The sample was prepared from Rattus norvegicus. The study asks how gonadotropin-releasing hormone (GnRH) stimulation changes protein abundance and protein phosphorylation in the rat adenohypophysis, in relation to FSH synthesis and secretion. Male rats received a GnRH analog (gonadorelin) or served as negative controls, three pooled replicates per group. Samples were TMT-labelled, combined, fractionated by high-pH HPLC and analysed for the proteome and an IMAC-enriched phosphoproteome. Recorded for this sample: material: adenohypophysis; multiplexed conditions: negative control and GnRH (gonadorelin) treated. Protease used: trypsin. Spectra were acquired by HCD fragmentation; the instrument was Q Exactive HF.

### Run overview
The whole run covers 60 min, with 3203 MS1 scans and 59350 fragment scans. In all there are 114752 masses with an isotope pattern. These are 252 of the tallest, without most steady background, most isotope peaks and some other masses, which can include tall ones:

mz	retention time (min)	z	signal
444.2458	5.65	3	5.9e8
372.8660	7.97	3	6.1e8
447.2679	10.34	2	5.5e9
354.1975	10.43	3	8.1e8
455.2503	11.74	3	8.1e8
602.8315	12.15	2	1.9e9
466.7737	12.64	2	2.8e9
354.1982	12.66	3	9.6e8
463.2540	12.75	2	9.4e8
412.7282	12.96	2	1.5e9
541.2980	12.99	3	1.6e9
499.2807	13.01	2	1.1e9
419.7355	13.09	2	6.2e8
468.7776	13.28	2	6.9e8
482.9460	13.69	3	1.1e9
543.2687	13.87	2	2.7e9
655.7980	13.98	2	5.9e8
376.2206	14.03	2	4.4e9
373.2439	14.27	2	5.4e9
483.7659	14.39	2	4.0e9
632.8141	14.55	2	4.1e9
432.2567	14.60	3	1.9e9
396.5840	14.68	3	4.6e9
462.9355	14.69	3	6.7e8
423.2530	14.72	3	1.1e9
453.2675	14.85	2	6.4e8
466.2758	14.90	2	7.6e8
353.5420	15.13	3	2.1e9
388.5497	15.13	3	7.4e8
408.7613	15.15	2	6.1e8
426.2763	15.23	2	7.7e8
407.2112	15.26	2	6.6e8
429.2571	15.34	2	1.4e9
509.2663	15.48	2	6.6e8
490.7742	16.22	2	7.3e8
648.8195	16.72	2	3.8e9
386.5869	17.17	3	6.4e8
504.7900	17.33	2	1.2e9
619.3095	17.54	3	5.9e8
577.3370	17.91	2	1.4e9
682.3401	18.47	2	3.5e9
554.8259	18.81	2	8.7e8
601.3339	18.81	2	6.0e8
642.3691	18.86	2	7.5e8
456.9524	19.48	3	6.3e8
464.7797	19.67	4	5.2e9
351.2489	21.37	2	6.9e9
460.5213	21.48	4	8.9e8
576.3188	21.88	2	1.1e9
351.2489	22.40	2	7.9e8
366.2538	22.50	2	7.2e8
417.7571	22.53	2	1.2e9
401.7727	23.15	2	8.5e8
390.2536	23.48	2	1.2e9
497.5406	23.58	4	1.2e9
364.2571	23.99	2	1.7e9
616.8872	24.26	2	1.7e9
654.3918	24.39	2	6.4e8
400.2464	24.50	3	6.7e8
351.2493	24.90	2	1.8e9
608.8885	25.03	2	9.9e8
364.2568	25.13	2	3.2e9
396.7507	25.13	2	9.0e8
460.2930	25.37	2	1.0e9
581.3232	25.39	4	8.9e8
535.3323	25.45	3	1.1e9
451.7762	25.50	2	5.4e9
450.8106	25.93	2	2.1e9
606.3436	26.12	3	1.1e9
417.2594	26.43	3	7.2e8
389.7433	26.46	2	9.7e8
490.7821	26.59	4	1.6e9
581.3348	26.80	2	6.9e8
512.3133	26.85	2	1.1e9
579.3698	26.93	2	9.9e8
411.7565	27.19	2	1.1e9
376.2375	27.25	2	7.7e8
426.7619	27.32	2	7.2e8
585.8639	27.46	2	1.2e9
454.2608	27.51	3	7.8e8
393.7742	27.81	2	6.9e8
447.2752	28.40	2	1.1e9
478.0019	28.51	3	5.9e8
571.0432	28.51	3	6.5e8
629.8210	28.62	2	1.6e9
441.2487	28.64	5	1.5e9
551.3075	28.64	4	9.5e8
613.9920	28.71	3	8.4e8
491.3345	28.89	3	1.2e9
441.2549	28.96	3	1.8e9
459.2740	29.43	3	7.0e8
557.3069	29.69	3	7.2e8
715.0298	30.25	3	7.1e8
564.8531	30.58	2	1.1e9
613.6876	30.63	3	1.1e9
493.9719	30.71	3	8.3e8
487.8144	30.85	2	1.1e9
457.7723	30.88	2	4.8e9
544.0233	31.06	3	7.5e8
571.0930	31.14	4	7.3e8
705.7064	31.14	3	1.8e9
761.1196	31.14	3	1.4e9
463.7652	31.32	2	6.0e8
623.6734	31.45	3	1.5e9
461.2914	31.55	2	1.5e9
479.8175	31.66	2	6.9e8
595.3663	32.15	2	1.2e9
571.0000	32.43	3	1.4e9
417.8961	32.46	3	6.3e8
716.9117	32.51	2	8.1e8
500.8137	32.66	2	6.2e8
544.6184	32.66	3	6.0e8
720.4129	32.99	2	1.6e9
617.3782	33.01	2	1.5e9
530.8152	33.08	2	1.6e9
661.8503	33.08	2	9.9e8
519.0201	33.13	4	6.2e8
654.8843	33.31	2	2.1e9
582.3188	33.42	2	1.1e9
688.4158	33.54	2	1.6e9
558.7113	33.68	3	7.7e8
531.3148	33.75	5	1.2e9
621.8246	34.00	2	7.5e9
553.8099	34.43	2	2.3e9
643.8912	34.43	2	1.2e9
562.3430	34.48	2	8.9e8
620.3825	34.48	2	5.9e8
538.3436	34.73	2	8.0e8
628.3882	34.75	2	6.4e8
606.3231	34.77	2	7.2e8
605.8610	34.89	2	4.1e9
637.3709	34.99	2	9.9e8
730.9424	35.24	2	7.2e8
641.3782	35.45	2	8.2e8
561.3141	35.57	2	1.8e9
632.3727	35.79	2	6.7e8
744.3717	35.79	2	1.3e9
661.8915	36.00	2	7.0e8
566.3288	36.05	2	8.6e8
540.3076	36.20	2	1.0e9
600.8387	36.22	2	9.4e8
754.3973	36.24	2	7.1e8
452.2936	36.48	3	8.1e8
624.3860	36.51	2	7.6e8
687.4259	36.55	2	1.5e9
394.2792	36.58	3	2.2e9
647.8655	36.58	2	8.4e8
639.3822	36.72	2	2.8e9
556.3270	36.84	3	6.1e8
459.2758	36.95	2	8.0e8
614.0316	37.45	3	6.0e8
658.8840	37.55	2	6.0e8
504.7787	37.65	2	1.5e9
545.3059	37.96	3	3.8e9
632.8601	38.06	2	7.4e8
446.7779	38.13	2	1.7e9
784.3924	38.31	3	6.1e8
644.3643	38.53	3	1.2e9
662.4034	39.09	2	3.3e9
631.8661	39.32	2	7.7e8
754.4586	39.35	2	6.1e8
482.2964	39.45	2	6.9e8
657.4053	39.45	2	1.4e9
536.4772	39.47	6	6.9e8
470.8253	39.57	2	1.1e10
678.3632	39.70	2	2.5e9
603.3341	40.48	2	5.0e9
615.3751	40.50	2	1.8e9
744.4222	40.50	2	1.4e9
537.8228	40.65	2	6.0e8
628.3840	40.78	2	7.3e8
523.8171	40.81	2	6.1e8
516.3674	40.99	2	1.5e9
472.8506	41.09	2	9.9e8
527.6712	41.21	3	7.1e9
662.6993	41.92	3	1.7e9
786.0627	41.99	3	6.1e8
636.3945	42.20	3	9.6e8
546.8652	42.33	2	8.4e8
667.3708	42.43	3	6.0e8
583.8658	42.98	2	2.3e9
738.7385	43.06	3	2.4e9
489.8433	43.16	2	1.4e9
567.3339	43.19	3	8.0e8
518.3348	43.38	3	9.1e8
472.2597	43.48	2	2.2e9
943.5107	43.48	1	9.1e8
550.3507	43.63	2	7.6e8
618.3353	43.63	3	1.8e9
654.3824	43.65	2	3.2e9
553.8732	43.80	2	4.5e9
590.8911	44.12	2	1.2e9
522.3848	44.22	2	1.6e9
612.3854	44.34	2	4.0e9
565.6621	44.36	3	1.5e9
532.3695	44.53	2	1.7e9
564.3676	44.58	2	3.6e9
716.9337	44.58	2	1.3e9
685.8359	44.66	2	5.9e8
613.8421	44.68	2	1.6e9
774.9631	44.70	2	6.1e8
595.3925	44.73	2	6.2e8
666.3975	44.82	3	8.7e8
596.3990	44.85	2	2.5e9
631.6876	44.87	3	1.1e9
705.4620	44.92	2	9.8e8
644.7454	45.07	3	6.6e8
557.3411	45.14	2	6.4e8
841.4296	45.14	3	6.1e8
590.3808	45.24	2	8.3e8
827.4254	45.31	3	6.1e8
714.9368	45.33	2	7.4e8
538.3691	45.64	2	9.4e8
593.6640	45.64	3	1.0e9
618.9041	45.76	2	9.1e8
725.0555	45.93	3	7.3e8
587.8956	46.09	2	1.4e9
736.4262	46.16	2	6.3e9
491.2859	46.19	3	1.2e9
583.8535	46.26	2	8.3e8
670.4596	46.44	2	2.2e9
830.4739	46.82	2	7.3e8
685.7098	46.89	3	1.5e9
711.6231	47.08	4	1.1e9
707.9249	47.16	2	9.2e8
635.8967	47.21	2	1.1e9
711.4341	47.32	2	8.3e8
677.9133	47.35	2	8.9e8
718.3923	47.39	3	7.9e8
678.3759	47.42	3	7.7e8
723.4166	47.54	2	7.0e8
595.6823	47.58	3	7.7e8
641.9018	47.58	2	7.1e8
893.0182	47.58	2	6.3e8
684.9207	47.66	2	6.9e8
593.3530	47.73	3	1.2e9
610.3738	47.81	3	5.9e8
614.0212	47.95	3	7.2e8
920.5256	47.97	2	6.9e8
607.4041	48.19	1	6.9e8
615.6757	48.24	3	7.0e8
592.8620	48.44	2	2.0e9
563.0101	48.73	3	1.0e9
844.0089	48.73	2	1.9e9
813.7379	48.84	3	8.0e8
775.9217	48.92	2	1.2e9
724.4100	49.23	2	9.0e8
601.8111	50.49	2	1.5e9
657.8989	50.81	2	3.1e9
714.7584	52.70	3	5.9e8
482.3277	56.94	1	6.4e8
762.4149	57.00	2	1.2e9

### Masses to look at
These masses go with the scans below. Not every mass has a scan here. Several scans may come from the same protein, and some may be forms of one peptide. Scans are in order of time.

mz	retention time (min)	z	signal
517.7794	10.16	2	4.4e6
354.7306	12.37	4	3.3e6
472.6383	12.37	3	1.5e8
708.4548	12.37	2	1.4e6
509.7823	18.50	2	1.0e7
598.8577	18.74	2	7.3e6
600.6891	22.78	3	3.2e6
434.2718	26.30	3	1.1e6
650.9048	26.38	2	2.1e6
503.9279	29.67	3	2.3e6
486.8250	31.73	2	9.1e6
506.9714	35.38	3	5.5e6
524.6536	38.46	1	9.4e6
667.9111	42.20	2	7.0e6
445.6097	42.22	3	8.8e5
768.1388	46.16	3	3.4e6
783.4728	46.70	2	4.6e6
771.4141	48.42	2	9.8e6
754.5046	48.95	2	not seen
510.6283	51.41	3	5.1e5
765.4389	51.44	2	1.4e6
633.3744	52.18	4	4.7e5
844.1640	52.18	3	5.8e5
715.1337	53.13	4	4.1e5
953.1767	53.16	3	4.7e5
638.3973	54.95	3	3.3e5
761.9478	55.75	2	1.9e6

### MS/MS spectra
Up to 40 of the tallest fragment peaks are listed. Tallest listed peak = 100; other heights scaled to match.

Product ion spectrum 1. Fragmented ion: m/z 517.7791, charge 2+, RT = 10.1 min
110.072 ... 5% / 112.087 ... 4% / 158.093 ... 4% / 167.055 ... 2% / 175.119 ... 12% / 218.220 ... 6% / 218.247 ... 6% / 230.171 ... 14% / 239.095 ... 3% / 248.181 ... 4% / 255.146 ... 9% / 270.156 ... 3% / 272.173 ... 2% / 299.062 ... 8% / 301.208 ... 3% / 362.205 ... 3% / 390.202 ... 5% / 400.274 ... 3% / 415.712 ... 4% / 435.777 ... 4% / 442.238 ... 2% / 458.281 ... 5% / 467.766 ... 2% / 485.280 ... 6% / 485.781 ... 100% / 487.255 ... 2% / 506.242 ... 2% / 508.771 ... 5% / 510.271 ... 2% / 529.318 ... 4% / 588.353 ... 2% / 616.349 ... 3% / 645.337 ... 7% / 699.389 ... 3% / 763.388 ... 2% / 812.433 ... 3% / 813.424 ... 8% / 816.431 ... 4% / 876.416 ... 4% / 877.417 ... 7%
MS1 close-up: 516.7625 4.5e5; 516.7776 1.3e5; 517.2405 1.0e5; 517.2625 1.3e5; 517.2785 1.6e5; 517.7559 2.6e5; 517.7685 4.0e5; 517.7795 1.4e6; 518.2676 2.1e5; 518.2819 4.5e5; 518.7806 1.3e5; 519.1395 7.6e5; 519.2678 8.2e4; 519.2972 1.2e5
Peak identities:
m/z 112.09: imm(R-NH3)
m/z 158.09: y1-NH3
m/z 175.12: y1
m/z 230.17: tag ion
m/z 255.15: y2-NH3
m/z 272.17: y2
m/z 301.21: b1
m/z 400.27: b2
m/z 442.24: y4-CH4SO
m/z 485.78: precursor-CH4SO²⁺
m/z 506.24: y4
m/z 508.77: precursor-H2O²⁺
m/z 529.32: b3
m/z 588.35: a4
m/z 616.35: b4
m/z 699.39: b5-CH4SO
m/z 763.39: b5
Peptide matches:
- [TMT6plex]-AVESM[Oxidation]PR | confident
From: E3 ubiquitin-protein ligase (Hectd1, D3ZLS5)

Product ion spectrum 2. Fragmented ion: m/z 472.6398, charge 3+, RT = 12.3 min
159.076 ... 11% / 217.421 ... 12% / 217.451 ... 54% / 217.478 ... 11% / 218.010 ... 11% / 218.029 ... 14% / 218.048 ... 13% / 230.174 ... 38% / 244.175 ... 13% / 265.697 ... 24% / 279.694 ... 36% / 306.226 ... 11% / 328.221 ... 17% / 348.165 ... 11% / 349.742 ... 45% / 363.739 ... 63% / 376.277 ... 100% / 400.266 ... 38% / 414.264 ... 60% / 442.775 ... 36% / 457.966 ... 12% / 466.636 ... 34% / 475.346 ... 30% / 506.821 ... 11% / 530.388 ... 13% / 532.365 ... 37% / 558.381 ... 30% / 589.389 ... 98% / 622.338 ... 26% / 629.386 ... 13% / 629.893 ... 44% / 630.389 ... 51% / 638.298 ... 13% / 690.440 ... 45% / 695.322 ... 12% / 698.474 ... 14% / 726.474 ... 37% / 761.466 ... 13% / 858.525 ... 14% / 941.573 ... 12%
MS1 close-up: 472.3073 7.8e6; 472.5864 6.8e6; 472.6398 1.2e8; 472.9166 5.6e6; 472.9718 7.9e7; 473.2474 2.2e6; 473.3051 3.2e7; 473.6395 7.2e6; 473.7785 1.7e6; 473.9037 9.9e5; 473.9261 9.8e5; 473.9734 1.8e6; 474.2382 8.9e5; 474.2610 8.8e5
Peak identities:
m/z 376.28: y1
m/z 466.64: precursor-H2O³⁺
m/z 475.35: y2
m/z 532.37: y3
m/z 690.44: y5
m/z 698.47: a6
m/z 726.47: b6
m/z 761.47: y6
m/z 941.57: b9
Peptide matches:
- [TMT6plex]-AAVALAGTGVK[TMT6plex] | fairly confident
From: RCG53610 (rCG_53610, A6J9N9)

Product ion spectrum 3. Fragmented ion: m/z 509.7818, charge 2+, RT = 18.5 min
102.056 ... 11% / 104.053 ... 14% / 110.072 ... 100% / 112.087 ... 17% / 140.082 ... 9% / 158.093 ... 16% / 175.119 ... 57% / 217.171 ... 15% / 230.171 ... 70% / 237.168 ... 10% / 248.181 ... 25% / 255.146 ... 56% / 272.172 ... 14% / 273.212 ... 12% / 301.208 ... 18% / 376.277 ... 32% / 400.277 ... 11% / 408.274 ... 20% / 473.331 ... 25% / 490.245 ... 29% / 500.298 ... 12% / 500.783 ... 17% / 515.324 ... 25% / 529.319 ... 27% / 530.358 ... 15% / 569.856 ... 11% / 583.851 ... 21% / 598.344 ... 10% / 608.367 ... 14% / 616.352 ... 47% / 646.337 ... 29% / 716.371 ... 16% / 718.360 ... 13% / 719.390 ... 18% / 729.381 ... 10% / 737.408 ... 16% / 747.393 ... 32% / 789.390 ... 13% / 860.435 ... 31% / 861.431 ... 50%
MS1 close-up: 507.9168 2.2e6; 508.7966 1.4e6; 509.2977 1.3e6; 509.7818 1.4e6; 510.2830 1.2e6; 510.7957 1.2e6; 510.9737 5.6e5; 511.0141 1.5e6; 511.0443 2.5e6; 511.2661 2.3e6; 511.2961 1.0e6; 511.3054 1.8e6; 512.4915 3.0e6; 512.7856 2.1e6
Compared with scan 1, this peptide measures about 15.99 Da lighter. Recurring here: that scan's b1, b2, b3, b4, y1 and y2. Shifted by that mass: scan 1's b5 to 747.39, y4 to 490.25.
Peak identities:
m/z 102.06: imm(E)
m/z 104.05: imm(M)
m/z 112.09: imm(R-NH3)
m/z 158.09: y1-NH3
m/z 175.12: y1
m/z 230.17: tag ion
m/z 255.15: y2-NH3
m/z 272.17: y2
m/z 273.21: a1
m/z 301.21: b1
m/z 400.28: b2
m/z 490.25: y4
m/z 529.32: b3
m/z 598.34: b4-H2O
m/z 616.35: b4
m/z 718.36: y6
m/z 729.38: b5-H2O
m/z 747.39: b5
Peptide matches:
- [TMT6plex]-AVESMPR | confident
From: E3 ubiquitin-protein ligase (Hectd1, D3ZLS5)

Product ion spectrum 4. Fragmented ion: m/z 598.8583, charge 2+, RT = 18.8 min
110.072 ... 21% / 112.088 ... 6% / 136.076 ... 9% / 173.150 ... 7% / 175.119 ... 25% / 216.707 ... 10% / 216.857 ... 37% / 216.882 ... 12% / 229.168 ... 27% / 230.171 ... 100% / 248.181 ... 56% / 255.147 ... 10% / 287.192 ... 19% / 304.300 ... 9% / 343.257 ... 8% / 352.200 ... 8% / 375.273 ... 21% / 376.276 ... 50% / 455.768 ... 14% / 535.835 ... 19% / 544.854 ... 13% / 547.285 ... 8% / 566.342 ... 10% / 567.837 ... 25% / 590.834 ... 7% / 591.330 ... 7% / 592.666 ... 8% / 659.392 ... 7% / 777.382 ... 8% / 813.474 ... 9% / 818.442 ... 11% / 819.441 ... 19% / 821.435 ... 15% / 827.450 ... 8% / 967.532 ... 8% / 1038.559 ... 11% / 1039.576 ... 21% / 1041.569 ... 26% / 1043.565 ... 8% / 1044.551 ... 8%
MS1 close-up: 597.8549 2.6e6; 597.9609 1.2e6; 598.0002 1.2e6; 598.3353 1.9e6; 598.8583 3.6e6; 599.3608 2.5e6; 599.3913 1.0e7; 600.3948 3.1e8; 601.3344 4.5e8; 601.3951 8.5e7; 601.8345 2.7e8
Peak identities:
m/z 230.17: tag ion
m/z 287.19: b1
m/z 376.28: y1
m/z 455.77: y7²⁺
m/z 659.39: y4
m/z 813.47: y6
m/z 821.44: b7
Peptide matches:
- [TMT6plex]-GPPGPADK[TMT6plex] | confident
From: Exosome RNA helicase MTR4 (Mtrex, A0A8I5ZXU0)

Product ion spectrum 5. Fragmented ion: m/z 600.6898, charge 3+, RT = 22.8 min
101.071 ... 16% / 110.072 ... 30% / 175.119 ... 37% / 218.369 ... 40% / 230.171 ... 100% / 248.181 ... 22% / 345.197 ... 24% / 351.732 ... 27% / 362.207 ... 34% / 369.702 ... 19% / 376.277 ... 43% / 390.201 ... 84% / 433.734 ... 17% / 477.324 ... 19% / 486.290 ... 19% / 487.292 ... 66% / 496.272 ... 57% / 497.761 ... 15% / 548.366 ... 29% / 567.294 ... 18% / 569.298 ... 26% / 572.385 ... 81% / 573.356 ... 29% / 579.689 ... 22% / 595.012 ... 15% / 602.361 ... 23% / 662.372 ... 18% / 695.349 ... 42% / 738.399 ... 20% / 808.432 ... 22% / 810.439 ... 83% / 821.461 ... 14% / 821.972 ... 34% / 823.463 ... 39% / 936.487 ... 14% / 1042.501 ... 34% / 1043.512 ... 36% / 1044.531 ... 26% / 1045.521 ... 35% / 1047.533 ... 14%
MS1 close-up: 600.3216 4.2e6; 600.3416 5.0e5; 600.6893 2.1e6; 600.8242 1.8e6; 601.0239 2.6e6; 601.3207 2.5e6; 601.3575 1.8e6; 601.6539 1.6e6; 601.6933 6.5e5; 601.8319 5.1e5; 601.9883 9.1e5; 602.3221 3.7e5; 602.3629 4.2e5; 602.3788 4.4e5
Peak identities:
m/z 101.07: imm(Q)
m/z 230.17: tag ion
m/z 351.73: b2²⁺
m/z 376.28: y1
m/z 477.32: y2
m/z 548.37: y3
m/z 595.01: precursor-NH3³⁺
m/z 662.37: b8²⁺
Peptide matches:
- [TMT6plex]-K[TMT6plex]DTFSSQATK[TMT6plex] | fairly confident
From: WD repeat-containing protein 91 (Wdr91, B2RYI0)

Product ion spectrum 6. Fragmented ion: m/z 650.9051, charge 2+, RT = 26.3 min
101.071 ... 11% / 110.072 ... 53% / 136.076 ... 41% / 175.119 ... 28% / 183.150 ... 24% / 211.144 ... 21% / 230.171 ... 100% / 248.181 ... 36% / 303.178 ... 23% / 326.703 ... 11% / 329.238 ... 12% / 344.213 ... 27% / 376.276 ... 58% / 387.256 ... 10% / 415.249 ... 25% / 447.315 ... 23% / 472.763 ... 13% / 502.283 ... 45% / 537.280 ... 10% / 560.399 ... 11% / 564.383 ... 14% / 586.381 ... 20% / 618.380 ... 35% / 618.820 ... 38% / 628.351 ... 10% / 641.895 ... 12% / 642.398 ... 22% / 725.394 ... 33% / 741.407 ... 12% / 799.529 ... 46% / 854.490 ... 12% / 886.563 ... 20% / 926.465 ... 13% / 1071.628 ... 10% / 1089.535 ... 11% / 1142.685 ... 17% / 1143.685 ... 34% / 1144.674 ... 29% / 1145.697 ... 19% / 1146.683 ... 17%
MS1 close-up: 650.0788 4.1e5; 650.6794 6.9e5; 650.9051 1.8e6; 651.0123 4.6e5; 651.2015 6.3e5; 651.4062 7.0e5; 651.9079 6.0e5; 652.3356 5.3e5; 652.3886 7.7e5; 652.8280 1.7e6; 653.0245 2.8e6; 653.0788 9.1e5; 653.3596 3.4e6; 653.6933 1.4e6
Peak identities:
m/z 230.17: tag ion
m/z 344.21: b1
m/z 376.28: y1
m/z 387.26: a2
m/z 415.25: b2
m/z 447.32: y2
m/z 502.28: b3
m/z 560.40: y3
m/z 641.90: precursor-H2O²⁺
m/z 642.40: precursor-NH3²⁺
m/z 741.41: b6
m/z 799.53: y6
m/z 854.49: b7
m/z 886.56: y7
Peptide matches:
- [TMT6plex]-NASPAALAK[TMT6plex] | confident
From: Copine-7 (Cpne7, H1UBN0)

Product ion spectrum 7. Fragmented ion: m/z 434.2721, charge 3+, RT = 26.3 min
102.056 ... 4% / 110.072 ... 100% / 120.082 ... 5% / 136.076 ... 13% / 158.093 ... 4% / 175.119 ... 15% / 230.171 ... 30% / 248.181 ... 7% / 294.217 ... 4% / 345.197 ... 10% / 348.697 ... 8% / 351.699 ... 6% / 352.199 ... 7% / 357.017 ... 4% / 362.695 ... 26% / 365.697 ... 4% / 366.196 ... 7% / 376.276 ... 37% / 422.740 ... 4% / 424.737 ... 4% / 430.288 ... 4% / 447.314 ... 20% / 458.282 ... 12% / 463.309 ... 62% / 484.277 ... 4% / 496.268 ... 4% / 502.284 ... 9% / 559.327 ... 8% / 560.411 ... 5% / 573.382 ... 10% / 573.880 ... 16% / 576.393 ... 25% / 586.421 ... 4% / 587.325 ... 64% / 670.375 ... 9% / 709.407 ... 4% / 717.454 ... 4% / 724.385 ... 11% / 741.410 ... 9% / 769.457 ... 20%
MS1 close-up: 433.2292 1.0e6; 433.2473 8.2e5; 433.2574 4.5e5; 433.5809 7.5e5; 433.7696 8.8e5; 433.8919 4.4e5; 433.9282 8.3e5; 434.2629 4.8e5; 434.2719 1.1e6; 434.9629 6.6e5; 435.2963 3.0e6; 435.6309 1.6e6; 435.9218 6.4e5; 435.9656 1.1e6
The same neutral mass as scan 6, in a different charge state and at about the same time. Shared peaks include scan 6's b3, b6, y1 and y2.
Peak identities:
m/z 230.17: tag ion
m/z 376.28: y1
m/z 430.29: y2-NH3
m/z 447.31: y2
m/z 484.28: b3-H2O
m/z 502.28: b3
m/z 670.38: b5
m/z 724.39: b6-NH3
m/z 741.41: b6
Peptide matches:
- [TMT6plex]-NASPAALAK[TMT6plex] | confident
From: Copine-7 (Cpne7, H1UBN0)

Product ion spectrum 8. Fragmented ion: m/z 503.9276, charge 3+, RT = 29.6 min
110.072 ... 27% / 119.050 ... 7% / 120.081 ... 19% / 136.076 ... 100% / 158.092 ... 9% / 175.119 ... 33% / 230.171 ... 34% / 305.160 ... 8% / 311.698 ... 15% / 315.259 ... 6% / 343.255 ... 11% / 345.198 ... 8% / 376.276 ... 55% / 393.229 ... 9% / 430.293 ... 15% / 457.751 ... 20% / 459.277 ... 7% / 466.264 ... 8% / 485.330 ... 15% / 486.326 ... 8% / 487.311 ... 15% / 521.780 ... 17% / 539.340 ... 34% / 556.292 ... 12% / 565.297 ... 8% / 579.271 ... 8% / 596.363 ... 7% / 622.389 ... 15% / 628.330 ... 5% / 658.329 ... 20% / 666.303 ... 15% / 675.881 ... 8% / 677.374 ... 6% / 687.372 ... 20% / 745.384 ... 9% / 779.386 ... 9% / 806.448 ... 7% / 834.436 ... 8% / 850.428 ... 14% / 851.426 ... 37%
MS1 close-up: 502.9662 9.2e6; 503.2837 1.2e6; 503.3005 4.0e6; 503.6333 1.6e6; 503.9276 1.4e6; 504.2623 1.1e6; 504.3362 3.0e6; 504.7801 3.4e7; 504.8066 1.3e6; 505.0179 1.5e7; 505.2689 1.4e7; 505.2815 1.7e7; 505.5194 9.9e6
Peak identities:
m/z 110.07: imm(H)
m/z 158.09: y1-NH3
m/z 175.12: y1
m/z 230.17: tag ion
m/z 345.20: b1
m/z 628.33: b3
m/z 745.38: y7
Peptide matches:
- [TMT6plex]-DPWHPLTDGSR | fairly confident
From: Chronophin (Pdxp, Q8VD52)

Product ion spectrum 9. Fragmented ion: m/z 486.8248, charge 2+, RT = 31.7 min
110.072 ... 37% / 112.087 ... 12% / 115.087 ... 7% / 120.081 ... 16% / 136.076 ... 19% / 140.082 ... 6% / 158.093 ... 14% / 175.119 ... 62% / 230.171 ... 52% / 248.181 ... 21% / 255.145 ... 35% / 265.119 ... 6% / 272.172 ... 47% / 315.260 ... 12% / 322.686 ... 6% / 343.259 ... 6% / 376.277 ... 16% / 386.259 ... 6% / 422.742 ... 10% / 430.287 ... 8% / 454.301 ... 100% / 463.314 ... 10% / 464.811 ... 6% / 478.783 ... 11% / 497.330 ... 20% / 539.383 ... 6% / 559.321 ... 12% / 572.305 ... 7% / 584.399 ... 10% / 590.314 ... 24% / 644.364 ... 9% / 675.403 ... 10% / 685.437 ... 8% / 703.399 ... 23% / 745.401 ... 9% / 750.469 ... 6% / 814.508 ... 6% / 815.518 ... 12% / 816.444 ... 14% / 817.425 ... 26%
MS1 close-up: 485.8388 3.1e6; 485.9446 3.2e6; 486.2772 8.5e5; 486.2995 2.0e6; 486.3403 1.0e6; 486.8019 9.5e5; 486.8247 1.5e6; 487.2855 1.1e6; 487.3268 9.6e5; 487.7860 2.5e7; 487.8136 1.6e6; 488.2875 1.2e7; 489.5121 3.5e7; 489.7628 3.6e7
Peak identities:
m/z 112.09: imm(R-NH3)
m/z 158.09: y1-NH3
m/z 175.12: y1
m/z 230.17: tag ion
m/z 386.26: b2
m/z 584.40: b4
m/z 685.44: b5
Peptide matches:
- [TMT6plex]-GVVVTLR | fairly confident
From: E3 ubiquitin-protein ligase (Hectd1, D3ZLS5)

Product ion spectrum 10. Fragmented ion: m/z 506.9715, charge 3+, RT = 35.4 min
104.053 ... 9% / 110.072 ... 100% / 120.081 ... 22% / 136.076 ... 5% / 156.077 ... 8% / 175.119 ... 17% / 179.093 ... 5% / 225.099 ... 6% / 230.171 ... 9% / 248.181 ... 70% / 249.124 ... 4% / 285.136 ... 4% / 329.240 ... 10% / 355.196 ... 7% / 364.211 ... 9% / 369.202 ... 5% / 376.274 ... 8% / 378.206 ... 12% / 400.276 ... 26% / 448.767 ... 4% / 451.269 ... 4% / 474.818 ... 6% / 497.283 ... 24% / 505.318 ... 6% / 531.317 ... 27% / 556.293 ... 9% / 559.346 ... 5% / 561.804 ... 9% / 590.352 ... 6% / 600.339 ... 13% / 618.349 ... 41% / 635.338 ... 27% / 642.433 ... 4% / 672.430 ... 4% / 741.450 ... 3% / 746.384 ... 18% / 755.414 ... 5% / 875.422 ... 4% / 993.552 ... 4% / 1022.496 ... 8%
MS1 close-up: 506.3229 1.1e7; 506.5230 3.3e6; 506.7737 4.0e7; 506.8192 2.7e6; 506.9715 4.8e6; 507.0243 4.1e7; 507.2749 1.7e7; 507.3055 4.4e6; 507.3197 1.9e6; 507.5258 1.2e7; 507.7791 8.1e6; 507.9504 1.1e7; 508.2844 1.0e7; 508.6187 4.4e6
Peak identities:
m/z 110.07: imm(H)
m/z 175.12: y1
m/z 230.17: tag ion
m/z 355.20: b4²⁺
m/z 642.43: y6
Peptide matches:
- [TMT6plex]-LHDNPALLAAVR | leaning
From: Cryptochrome-2 (Cry2, Q923I8), if the peptide is right

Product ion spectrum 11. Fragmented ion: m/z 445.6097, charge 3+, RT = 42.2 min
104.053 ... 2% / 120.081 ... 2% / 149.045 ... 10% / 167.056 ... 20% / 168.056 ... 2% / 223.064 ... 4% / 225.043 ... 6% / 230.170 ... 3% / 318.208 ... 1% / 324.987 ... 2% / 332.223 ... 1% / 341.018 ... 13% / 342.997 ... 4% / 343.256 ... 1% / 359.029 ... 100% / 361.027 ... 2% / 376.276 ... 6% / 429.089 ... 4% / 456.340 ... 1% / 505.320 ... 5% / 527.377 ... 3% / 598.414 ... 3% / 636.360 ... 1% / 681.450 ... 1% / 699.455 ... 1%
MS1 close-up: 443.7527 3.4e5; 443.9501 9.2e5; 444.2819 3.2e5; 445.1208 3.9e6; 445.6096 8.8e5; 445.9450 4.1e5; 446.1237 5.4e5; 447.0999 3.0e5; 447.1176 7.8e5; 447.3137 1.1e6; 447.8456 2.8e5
Peak identities:
m/z 104.05: imm(M)
m/z 230.17: tag ion
m/z 343.26: b1
m/z 376.28: y1
m/z 456.34: b2
m/z 505.32: y2
m/z 527.38: b3
m/z 598.41: b4
m/z 636.36: y3
m/z 681.45: b5-H2O
m/z 699.46: b5
Peptide matches:
- [TMT6plex]-LLAATMEK[TMT6plex] | fairly confident
From: E3 ubiquitin-protein ligase (Hectd1, D3ZLS5)

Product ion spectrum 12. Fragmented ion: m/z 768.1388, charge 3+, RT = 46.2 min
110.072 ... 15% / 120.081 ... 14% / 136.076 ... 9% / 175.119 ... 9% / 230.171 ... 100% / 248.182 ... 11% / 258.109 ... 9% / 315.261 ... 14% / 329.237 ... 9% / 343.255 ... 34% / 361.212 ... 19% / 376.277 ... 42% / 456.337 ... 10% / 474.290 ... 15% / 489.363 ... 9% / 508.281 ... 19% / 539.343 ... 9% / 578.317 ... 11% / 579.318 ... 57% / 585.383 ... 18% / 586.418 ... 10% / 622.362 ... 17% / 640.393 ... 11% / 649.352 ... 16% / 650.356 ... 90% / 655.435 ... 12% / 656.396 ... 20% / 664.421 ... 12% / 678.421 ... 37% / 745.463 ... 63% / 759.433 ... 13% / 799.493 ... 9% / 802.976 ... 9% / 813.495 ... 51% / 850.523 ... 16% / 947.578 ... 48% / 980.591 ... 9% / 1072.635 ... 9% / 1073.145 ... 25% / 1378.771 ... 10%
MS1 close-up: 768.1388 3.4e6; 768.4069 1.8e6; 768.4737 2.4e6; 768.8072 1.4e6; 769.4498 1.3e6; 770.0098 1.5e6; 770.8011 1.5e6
Peak identities:
m/z 136.08: imm(Y)
m/z 230.17: tag ion
m/z 315.26: a1
m/z 343.26: b1
m/z 376.28: y1
m/z 456.34: b2
m/z 474.29: y6²⁺
m/z 539.34: y2
m/z 585.38: b3
m/z 640.39: y3
m/z 678.42: b8²⁺
m/z 745.46: y9²⁺
m/z 802.98: y10²⁺
m/z 813.50: b5
m/z 850.52: y5
m/z 947.58: y6
m/z 980.59: y13²⁺
Peptide matches:
- [TMT6plex]-IIELN[Deamidated]GQK[TMT6plex]PPLTYK[TMT6plex] | confident
From: Cryptochrome-2 (Cry2, Q923I8)

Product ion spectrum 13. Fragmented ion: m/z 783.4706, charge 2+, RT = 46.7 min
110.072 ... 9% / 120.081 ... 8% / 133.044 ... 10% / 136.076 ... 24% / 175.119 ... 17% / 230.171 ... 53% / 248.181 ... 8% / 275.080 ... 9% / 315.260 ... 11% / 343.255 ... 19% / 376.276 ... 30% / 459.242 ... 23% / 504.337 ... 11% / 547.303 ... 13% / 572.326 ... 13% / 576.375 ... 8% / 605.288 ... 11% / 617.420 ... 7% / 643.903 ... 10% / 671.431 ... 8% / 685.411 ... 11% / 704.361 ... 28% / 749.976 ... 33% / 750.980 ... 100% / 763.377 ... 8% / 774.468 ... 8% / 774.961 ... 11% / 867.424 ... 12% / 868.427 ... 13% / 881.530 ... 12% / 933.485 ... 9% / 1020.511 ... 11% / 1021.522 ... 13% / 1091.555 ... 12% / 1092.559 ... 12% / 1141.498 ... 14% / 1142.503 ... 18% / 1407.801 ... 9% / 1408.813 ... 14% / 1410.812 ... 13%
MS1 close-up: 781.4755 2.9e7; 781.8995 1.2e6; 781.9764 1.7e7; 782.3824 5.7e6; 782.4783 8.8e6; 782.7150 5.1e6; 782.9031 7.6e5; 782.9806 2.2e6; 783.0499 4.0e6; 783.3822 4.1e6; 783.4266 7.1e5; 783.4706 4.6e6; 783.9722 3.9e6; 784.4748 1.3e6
Peak identities:
m/z 136.08: imm(Y)
m/z 230.17: tag ion
m/z 376.28: y1
m/z 459.24: b2
m/z 504.34: y2
m/z 572.33: b3
m/z 617.42: y3
m/z 685.41: b4
m/z 774.47: precursor-H2O²⁺
m/z 774.96: precursor-NH3²⁺
m/z 881.53: y5
Peptide matches:
- [TMT6plex]-NDLITYLQK[TMT6plex] | confident
From: E3 ubiquitin-protein ligase (Hectd1, D3ZLS5)
Probably co-isolated: [TMT6plex]-NC[Carbamidomethyl]TVYC[Carbamidomethyl]GGIASGLTDQLMR [z=3] - y1 175.12, y4 547.30, b4 704.36, y6 763.38, b5 867.42, y8 933.49, y9 1020.51, y10 1091.56, b8 1141.50

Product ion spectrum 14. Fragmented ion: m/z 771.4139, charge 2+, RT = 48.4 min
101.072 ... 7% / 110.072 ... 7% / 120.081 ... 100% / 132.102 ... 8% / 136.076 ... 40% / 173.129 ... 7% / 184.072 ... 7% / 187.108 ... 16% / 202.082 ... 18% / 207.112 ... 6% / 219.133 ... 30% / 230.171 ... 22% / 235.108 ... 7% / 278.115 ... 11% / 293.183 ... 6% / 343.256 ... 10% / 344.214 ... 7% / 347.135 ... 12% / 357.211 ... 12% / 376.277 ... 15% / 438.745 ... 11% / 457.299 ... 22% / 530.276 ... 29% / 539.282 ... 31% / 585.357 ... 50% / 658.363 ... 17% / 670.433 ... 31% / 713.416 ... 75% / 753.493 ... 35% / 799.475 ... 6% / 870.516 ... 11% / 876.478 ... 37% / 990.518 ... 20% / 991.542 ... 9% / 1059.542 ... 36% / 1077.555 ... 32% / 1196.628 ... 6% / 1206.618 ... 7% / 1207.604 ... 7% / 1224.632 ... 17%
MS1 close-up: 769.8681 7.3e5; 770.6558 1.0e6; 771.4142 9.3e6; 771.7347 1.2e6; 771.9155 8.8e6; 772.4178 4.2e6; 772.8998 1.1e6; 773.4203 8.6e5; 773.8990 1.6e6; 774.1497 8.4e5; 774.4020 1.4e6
Peak identities:
m/z 101.07: imm(Q)
m/z 120.08: imm(F)
m/z 132.10: y1
m/z 136.08: imm(Y)
m/z 184.07: internal NS-H2O
m/z 187.11: internal VS
m/z 202.08: internal NS
m/z 207.11: internal SF-CO
m/z 219.13: y2
m/z 230.17: tag ion
m/z 235.11: internal SF
m/z 278.12: internal YN
m/z 344.21: b1
m/z 457.30: b2
m/z 585.36: b3
m/z 713.42: b4
m/z 876.48: b5
m/z 990.52: b6
m/z 1059.54: b7-H2O
m/z 1077.56: b7
m/z 1196.63: a8
m/z 1206.62: b8-H2O
m/z 1207.60: b8-NH3
m/z 1224.63: b8
Peptide matches:
- [TMT6plex]-NIQQYNSFVSL | confident
From: cAMP-dependent protein kinase type I-alpha regulatory subunit (Prkar1a, P09456)

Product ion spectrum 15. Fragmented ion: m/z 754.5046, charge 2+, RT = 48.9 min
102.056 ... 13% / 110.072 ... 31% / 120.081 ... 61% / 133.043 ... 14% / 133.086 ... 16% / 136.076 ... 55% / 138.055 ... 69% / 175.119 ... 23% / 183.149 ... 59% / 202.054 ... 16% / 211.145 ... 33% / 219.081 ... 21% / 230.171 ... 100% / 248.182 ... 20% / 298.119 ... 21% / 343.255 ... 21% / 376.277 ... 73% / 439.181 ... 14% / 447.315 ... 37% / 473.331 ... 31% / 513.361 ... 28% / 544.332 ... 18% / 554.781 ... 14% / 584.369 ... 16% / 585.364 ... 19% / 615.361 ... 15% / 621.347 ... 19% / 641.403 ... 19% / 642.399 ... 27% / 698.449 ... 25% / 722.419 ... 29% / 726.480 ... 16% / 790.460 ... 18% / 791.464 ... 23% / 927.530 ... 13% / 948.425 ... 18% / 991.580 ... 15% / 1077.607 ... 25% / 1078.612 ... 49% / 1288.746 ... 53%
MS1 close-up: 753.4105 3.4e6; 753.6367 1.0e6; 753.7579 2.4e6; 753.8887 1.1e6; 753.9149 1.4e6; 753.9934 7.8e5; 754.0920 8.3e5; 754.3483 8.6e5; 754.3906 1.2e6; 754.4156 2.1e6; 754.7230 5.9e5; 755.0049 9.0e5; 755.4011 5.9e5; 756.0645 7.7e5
Peak identities:
m/z 230.17: tag ion
m/z 376.28: y1
m/z 447.32: y2
m/z 513.36: b3
Peptide matches:
- [TMT6plex]-GLLPIPVAAAK[TMT6plex] | fairly confident
From: Calcium uptake protein 3, mitochondrial (Micu3, A0A8I6A2H6)

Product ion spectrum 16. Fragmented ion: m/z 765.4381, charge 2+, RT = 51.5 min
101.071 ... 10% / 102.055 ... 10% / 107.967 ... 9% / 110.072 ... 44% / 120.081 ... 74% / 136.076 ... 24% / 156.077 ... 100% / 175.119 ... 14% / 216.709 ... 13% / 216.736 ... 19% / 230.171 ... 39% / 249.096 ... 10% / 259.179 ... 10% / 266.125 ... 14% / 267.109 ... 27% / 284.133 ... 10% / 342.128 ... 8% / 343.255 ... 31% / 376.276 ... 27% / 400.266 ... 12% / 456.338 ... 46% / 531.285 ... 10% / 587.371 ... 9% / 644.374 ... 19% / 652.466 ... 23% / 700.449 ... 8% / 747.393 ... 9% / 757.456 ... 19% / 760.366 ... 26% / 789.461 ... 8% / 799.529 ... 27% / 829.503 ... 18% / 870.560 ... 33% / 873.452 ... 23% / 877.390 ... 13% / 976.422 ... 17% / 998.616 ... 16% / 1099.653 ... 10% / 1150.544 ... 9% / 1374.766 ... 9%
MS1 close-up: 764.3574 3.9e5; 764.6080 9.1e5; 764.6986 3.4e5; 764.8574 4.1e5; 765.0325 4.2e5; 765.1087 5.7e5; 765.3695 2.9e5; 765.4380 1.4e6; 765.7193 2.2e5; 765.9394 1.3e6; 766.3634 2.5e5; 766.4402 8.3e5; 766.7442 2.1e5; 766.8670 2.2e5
Peak identities:
m/z 101.07: imm(Q)
m/z 110.07: imm(H)
m/z 120.08: imm(F)
m/z 156.08: y1
m/z 230.17: tag ion
m/z 266.13: y2-H2O
m/z 267.11: y2-NH3
m/z 284.13: y2
m/z 343.26: b1
m/z 456.34: b2
m/z 652.47: b4
m/z 799.53: b5
m/z 870.56: b6
m/z 998.62: b7
m/z 1099.65: b8
Peptide matches:
- [TMT6plex]-LLPVFAQTFQH | confident
From: E3 ubiquitin-protein ligase (Hectd1, D3ZLS5)

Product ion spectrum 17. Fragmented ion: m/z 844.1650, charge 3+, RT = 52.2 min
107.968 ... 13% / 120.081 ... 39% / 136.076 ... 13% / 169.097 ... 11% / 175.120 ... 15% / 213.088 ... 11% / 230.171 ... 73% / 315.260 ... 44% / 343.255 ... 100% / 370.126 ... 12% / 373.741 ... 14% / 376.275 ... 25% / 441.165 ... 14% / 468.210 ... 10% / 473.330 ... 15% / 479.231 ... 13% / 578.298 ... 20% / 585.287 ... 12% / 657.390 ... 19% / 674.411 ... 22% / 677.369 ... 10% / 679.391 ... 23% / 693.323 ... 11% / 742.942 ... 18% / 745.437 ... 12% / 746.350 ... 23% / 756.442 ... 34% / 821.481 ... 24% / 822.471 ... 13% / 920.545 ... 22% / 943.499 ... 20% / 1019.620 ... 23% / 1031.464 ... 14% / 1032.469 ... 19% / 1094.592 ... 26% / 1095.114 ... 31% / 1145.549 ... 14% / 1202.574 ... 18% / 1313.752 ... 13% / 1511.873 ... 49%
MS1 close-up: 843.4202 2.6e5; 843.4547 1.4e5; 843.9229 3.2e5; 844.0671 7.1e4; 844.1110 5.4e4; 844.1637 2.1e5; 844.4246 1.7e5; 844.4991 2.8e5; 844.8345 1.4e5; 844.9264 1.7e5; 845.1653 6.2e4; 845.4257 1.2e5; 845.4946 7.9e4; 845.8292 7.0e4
Peak identities:
m/z 120.08: imm(F)
m/z 136.08: imm(Y)
m/z 169.10: internal PA
m/z 175.12: y1
m/z 230.17: tag ion
m/z 315.26: a1
m/z 343.26: b1
m/z 373.74: y4²⁺
m/z 479.23: internal PAYF
m/z 578.30: internal PAYFV
m/z 657.39: y9²⁺
m/z 674.41: b4
m/z 677.37: internal PAYFVV
m/z 756.44: y11²⁺
m/z 821.48: b5
m/z 920.55: b6
m/z 1019.62: b7
m/z 1313.75: y9
m/z 1511.87: y11
Peptide matches:
- [TMT6plex]-LPAYFVVPTPLLEDDVK[TMT6plex]R | fairly confident
From: Myotubularin-related protein 12 (Mtmr12, Q5FVM6)

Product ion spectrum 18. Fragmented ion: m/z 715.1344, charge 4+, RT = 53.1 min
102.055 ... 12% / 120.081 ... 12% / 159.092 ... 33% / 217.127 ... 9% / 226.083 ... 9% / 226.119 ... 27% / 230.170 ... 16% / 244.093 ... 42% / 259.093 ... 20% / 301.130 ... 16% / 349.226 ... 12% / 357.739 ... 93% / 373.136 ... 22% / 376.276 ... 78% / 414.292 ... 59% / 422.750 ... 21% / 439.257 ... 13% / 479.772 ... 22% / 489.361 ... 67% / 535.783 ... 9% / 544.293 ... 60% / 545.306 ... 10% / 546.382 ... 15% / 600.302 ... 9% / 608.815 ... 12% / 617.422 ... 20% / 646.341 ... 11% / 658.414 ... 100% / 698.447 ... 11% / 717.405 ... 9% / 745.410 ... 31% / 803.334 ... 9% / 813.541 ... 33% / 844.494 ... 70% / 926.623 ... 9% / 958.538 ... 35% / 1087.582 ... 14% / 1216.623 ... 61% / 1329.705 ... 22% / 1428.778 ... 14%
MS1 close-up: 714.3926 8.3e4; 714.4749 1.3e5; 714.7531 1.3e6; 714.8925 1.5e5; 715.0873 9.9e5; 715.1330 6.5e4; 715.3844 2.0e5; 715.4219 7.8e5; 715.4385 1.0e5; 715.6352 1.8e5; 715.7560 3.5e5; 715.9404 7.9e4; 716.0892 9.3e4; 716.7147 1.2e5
Peak identities:
m/z 120.08: imm(F)
m/z 230.17: tag ion
m/z 376.28: y1
m/z 489.36: y2
m/z 546.38: y3
m/z 646.34: b4
m/z 745.41: b5
Peptide matches:
- [TMT6plex]-FPDGVPLLDPIDDM[Oxidation]GIQDQGLK[TMT6plex] | tentative
From: Exosome RNA helicase MTR4 (Mtrex, A0A8I5ZXU0), if the peptide is right
Probably co-isolated: [TMT6plex]-ALPFWNEEIVPQIK[TMT6plex] [z=3] - b2 414.29, y3 617.42, b4 658.41, y5 813.54, b5 844.49, y6 926.62, b6 958.54, b7 1087.58, b8 1216.62, b9 1329.71, b10 1428.78

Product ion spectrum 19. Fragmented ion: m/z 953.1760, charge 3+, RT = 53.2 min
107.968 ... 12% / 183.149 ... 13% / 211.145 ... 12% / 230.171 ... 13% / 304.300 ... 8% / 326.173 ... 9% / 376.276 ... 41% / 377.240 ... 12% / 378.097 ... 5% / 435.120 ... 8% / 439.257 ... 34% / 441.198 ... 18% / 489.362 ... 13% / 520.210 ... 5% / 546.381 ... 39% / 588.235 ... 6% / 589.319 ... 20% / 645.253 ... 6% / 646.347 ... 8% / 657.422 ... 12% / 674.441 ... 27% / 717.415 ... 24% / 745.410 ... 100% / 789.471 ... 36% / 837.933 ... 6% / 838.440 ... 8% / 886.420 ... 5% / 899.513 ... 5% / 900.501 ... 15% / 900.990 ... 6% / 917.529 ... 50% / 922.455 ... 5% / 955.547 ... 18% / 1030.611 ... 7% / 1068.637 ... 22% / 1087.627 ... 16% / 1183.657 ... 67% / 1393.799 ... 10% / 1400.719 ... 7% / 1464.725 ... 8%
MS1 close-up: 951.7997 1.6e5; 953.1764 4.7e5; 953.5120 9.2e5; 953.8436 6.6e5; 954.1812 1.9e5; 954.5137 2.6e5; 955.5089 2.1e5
Peak identities:
m/z 183.15: internal PL-CO
m/z 211.15: internal PL
m/z 230.17: tag ion
m/z 326.17: internal LDP
m/z 376.28: y1
m/z 377.24: b1
m/z 378.10: internal DDM[Oxidation]
m/z 435.12: internal DDM[Oxidation]G
m/z 439.26: internal PLLD
m/z 441.20: internal DPID
m/z 489.36: y2
m/z 546.38: y3
m/z 588.24: internal PIDDM[Oxidation]
m/z 589.32: b3
m/z 645.25: internal PIDDM[Oxidation]G
m/z 646.35: b4
m/z 657.42: y4-NH3
m/z 674.44: y4
m/z 717.42: a5
m/z 745.41: b5
m/z 789.47: y5
m/z 837.93: y13²⁺
m/z 838.44: y13²⁺ M+1
m/z 899.51: y6-H2O
m/z 900.50: y6-NH3
m/z 917.53: y6
m/z 955.55: b7
m/z 1030.61: y7
m/z 1068.64: b8
m/z 1087.63: y8
m/z 1183.66: b9
m/z 1393.80: b11
m/z 1400.72: y11-CH4SO
m/z 1464.73: y11
Peptide matches:
- [TMT6plex]-FPDGVPLLDPIDDM[Oxidation]GIQDQGLK[TMT6plex] | confident
From: Exosome RNA helicase MTR4 (Mtrex, A0A8I5ZXU0)

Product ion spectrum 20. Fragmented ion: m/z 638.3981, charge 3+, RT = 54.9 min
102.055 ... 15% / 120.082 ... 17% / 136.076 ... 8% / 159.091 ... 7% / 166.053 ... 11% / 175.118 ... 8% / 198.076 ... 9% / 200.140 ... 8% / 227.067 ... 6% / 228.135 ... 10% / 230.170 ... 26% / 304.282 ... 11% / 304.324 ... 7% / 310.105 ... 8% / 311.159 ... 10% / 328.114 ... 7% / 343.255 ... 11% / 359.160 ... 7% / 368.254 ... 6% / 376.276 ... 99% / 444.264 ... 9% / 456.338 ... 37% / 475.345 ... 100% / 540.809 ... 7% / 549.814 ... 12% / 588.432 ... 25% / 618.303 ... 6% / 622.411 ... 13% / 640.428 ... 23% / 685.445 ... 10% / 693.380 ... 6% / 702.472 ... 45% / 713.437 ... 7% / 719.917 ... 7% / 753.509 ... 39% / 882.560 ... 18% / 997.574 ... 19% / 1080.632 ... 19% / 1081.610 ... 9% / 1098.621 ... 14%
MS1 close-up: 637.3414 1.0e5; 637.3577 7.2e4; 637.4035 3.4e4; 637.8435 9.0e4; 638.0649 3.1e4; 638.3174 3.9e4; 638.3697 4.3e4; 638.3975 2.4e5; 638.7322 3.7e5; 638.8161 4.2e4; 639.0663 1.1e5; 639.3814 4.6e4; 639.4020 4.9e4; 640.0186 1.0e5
Peak identities:
m/z 102.06: imm(E)
m/z 200.14: internal LN-CO
m/z 228.14: internal LN
m/z 230.17: tag ion
m/z 343.26: b1
m/z 376.28: y1
m/z 456.34: b2
m/z 475.35: y2
m/z 588.43: y3
m/z 622.41: b4-H2O
m/z 640.43: b4
m/z 685.45: y4-NH3
m/z 702.47: y4
m/z 753.51: b5
m/z 882.56: b6
m/z 997.57: b7
m/z 1080.63: b8-H2O
m/z 1098.62: b8
Peptide matches:
- [TMT6plex]-ILPSLEDTLNLVK[TMT6plex] | confident
From: tRNA-dihydrouridine(20) synthase [NAD(P)+]-like (Dus2, A6IYV4)

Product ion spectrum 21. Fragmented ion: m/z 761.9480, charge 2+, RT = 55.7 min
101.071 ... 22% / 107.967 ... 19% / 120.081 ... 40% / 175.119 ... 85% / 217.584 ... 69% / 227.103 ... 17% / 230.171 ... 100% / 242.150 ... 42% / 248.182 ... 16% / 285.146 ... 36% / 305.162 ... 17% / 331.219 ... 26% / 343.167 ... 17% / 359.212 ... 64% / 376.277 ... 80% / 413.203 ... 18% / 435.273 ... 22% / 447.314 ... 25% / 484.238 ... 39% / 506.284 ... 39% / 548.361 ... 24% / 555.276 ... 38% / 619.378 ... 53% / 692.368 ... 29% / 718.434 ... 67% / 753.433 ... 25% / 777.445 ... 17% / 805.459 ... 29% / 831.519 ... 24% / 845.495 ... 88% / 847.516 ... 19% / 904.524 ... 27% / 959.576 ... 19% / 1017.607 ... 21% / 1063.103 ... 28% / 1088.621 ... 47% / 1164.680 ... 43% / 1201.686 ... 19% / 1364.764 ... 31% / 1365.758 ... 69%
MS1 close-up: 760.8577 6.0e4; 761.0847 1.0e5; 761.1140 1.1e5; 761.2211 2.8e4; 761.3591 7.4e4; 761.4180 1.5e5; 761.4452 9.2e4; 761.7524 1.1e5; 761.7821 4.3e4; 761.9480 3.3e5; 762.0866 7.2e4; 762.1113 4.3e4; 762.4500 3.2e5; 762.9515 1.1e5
Peak identities:
m/z 101.07: imm(Q)
m/z 120.08: imm(F)
m/z 175.12: y1
m/z 230.17: tag ion
m/z 242.15: internal LQ
m/z 305.16: y2-NH3
m/z 331.22: a1
m/z 359.21: b1
m/z 435.27: y3
m/z 506.28: b2
m/z 692.37: y5
m/z 718.43: b4
m/z 753.43: precursor-NH3²⁺
m/z 805.46: y6
m/z 831.52: b5
m/z 904.52: y7
m/z 959.58: b6
m/z 1017.61: y8
m/z 1088.62: b7
m/z 1164.68: y9
Peptide matches:
- [TMT6plex]-EFLVLQEIFR | confident
From: Calcium uptake protein 3, mitochondrial (Micu3, A0A8I6A2H6)

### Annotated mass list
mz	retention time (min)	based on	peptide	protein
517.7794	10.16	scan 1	[TMT6plex]-AVESM[Oxidation]PR	Hectd1
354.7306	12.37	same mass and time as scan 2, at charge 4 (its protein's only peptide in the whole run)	[TMT6plex]-AAVALAGTGVK[TMT6plex]	RCG53610 (A6J9N9) (rests on one peptide)
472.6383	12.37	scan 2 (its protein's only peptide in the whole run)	[TMT6plex]-AAVALAGTGVK[TMT6plex]	RCG53610 (A6J9N9) (rests on one peptide)
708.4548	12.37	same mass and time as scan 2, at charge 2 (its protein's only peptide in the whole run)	[TMT6plex]-AAVALAGTGVK[TMT6plex]	RCG53610 (A6J9N9) (rests on one peptide)
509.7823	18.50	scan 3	[TMT6plex]-AVESMPR	Hectd1
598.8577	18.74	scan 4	[TMT6plex]-GPPGPADK[TMT6plex]	Mtrex
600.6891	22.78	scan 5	[TMT6plex]-K[TMT6plex]DTFSSQATK[TMT6plex]	Wdr91
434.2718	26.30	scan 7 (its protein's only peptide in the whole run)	[TMT6plex]-NASPAALAK[TMT6plex]	Cpne7 (rests on one peptide)
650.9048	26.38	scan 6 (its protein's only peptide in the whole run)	[TMT6plex]-NASPAALAK[TMT6plex]	Cpne7 (rests on one peptide)
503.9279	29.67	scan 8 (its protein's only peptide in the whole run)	[TMT6plex]-DPWHPLTDGSR	Pdxp (rests on one peptide)
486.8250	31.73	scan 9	[TMT6plex]-GVVVTLR	Hectd1
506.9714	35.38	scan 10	[TMT6plex]-LHDNPALLAAVR (uncertain)	Cry2, if the peptide is right
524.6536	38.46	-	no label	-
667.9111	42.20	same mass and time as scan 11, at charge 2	[TMT6plex]-LLAATMEK[TMT6plex]	Hectd1
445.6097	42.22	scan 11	[TMT6plex]-LLAATMEK[TMT6plex]	Hectd1
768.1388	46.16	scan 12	[TMT6plex]-IIELN[Deamidated]GQK[TMT6plex]PPLTYK[TMT6plex]	Cry2
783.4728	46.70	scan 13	[TMT6plex]-NDLITYLQK[TMT6plex]	Hectd1
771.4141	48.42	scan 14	[TMT6plex]-NIQQYNSFVSL	Prkar1a
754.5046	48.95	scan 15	[TMT6plex]-GLLPIPVAAAK[TMT6plex]	Micu3
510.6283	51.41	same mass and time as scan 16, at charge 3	[TMT6plex]-LLPVFAQTFQH	Hectd1
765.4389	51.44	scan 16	[TMT6plex]-LLPVFAQTFQH	Hectd1
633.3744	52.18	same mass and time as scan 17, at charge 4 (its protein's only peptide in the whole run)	[TMT6plex]-LPAYFVVPTPLLEDDVK[TMT6plex]R	Mtmr12 (rests on one peptide)
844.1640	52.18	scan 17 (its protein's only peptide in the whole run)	[TMT6plex]-LPAYFVVPTPLLEDDVK[TMT6plex]R	Mtmr12 (rests on one peptide)
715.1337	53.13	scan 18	[TMT6plex]-FPDGVPLLDPIDDM[Oxidation]GIQDQGLK[TMT6plex] (uncertain)	Mtrex, if the peptide is right
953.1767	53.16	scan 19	[TMT6plex]-FPDGVPLLDPIDDM[Oxidation]GIQDQGLK[TMT6plex]	Mtrex
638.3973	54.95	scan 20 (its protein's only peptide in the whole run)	[TMT6plex]-ILPSLEDTLNLVK[TMT6plex]	Dus2 (rests on one peptide)
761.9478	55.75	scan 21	[TMT6plex]-EFLVLQEIFR	Micu3

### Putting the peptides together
- Scans 1, 3, 9, 11, 13 and 16: 5 peptides of E3 ubiquitin-protein ligase (Hectd1, D3ZLS5). These scans cover residues 524-534, 847-860, 1911-1919 and 2598-2605 of its 2610 residues.
- Scans 4 and 19: 2 peptides of Exosome RNA helicase MTR4 (Mtrex, A0A8I5ZXU0). These scans cover residues 36-43 and 770-791 of its 1109 residues. Scan 18 may belong here too.
- Scans 15 and 21: 2 peptides of Calcium uptake protein 3, mitochondrial (Micu3, A0A8I6A2H6). These scans cover residues 108-118 and 249-258 of its 523 residues.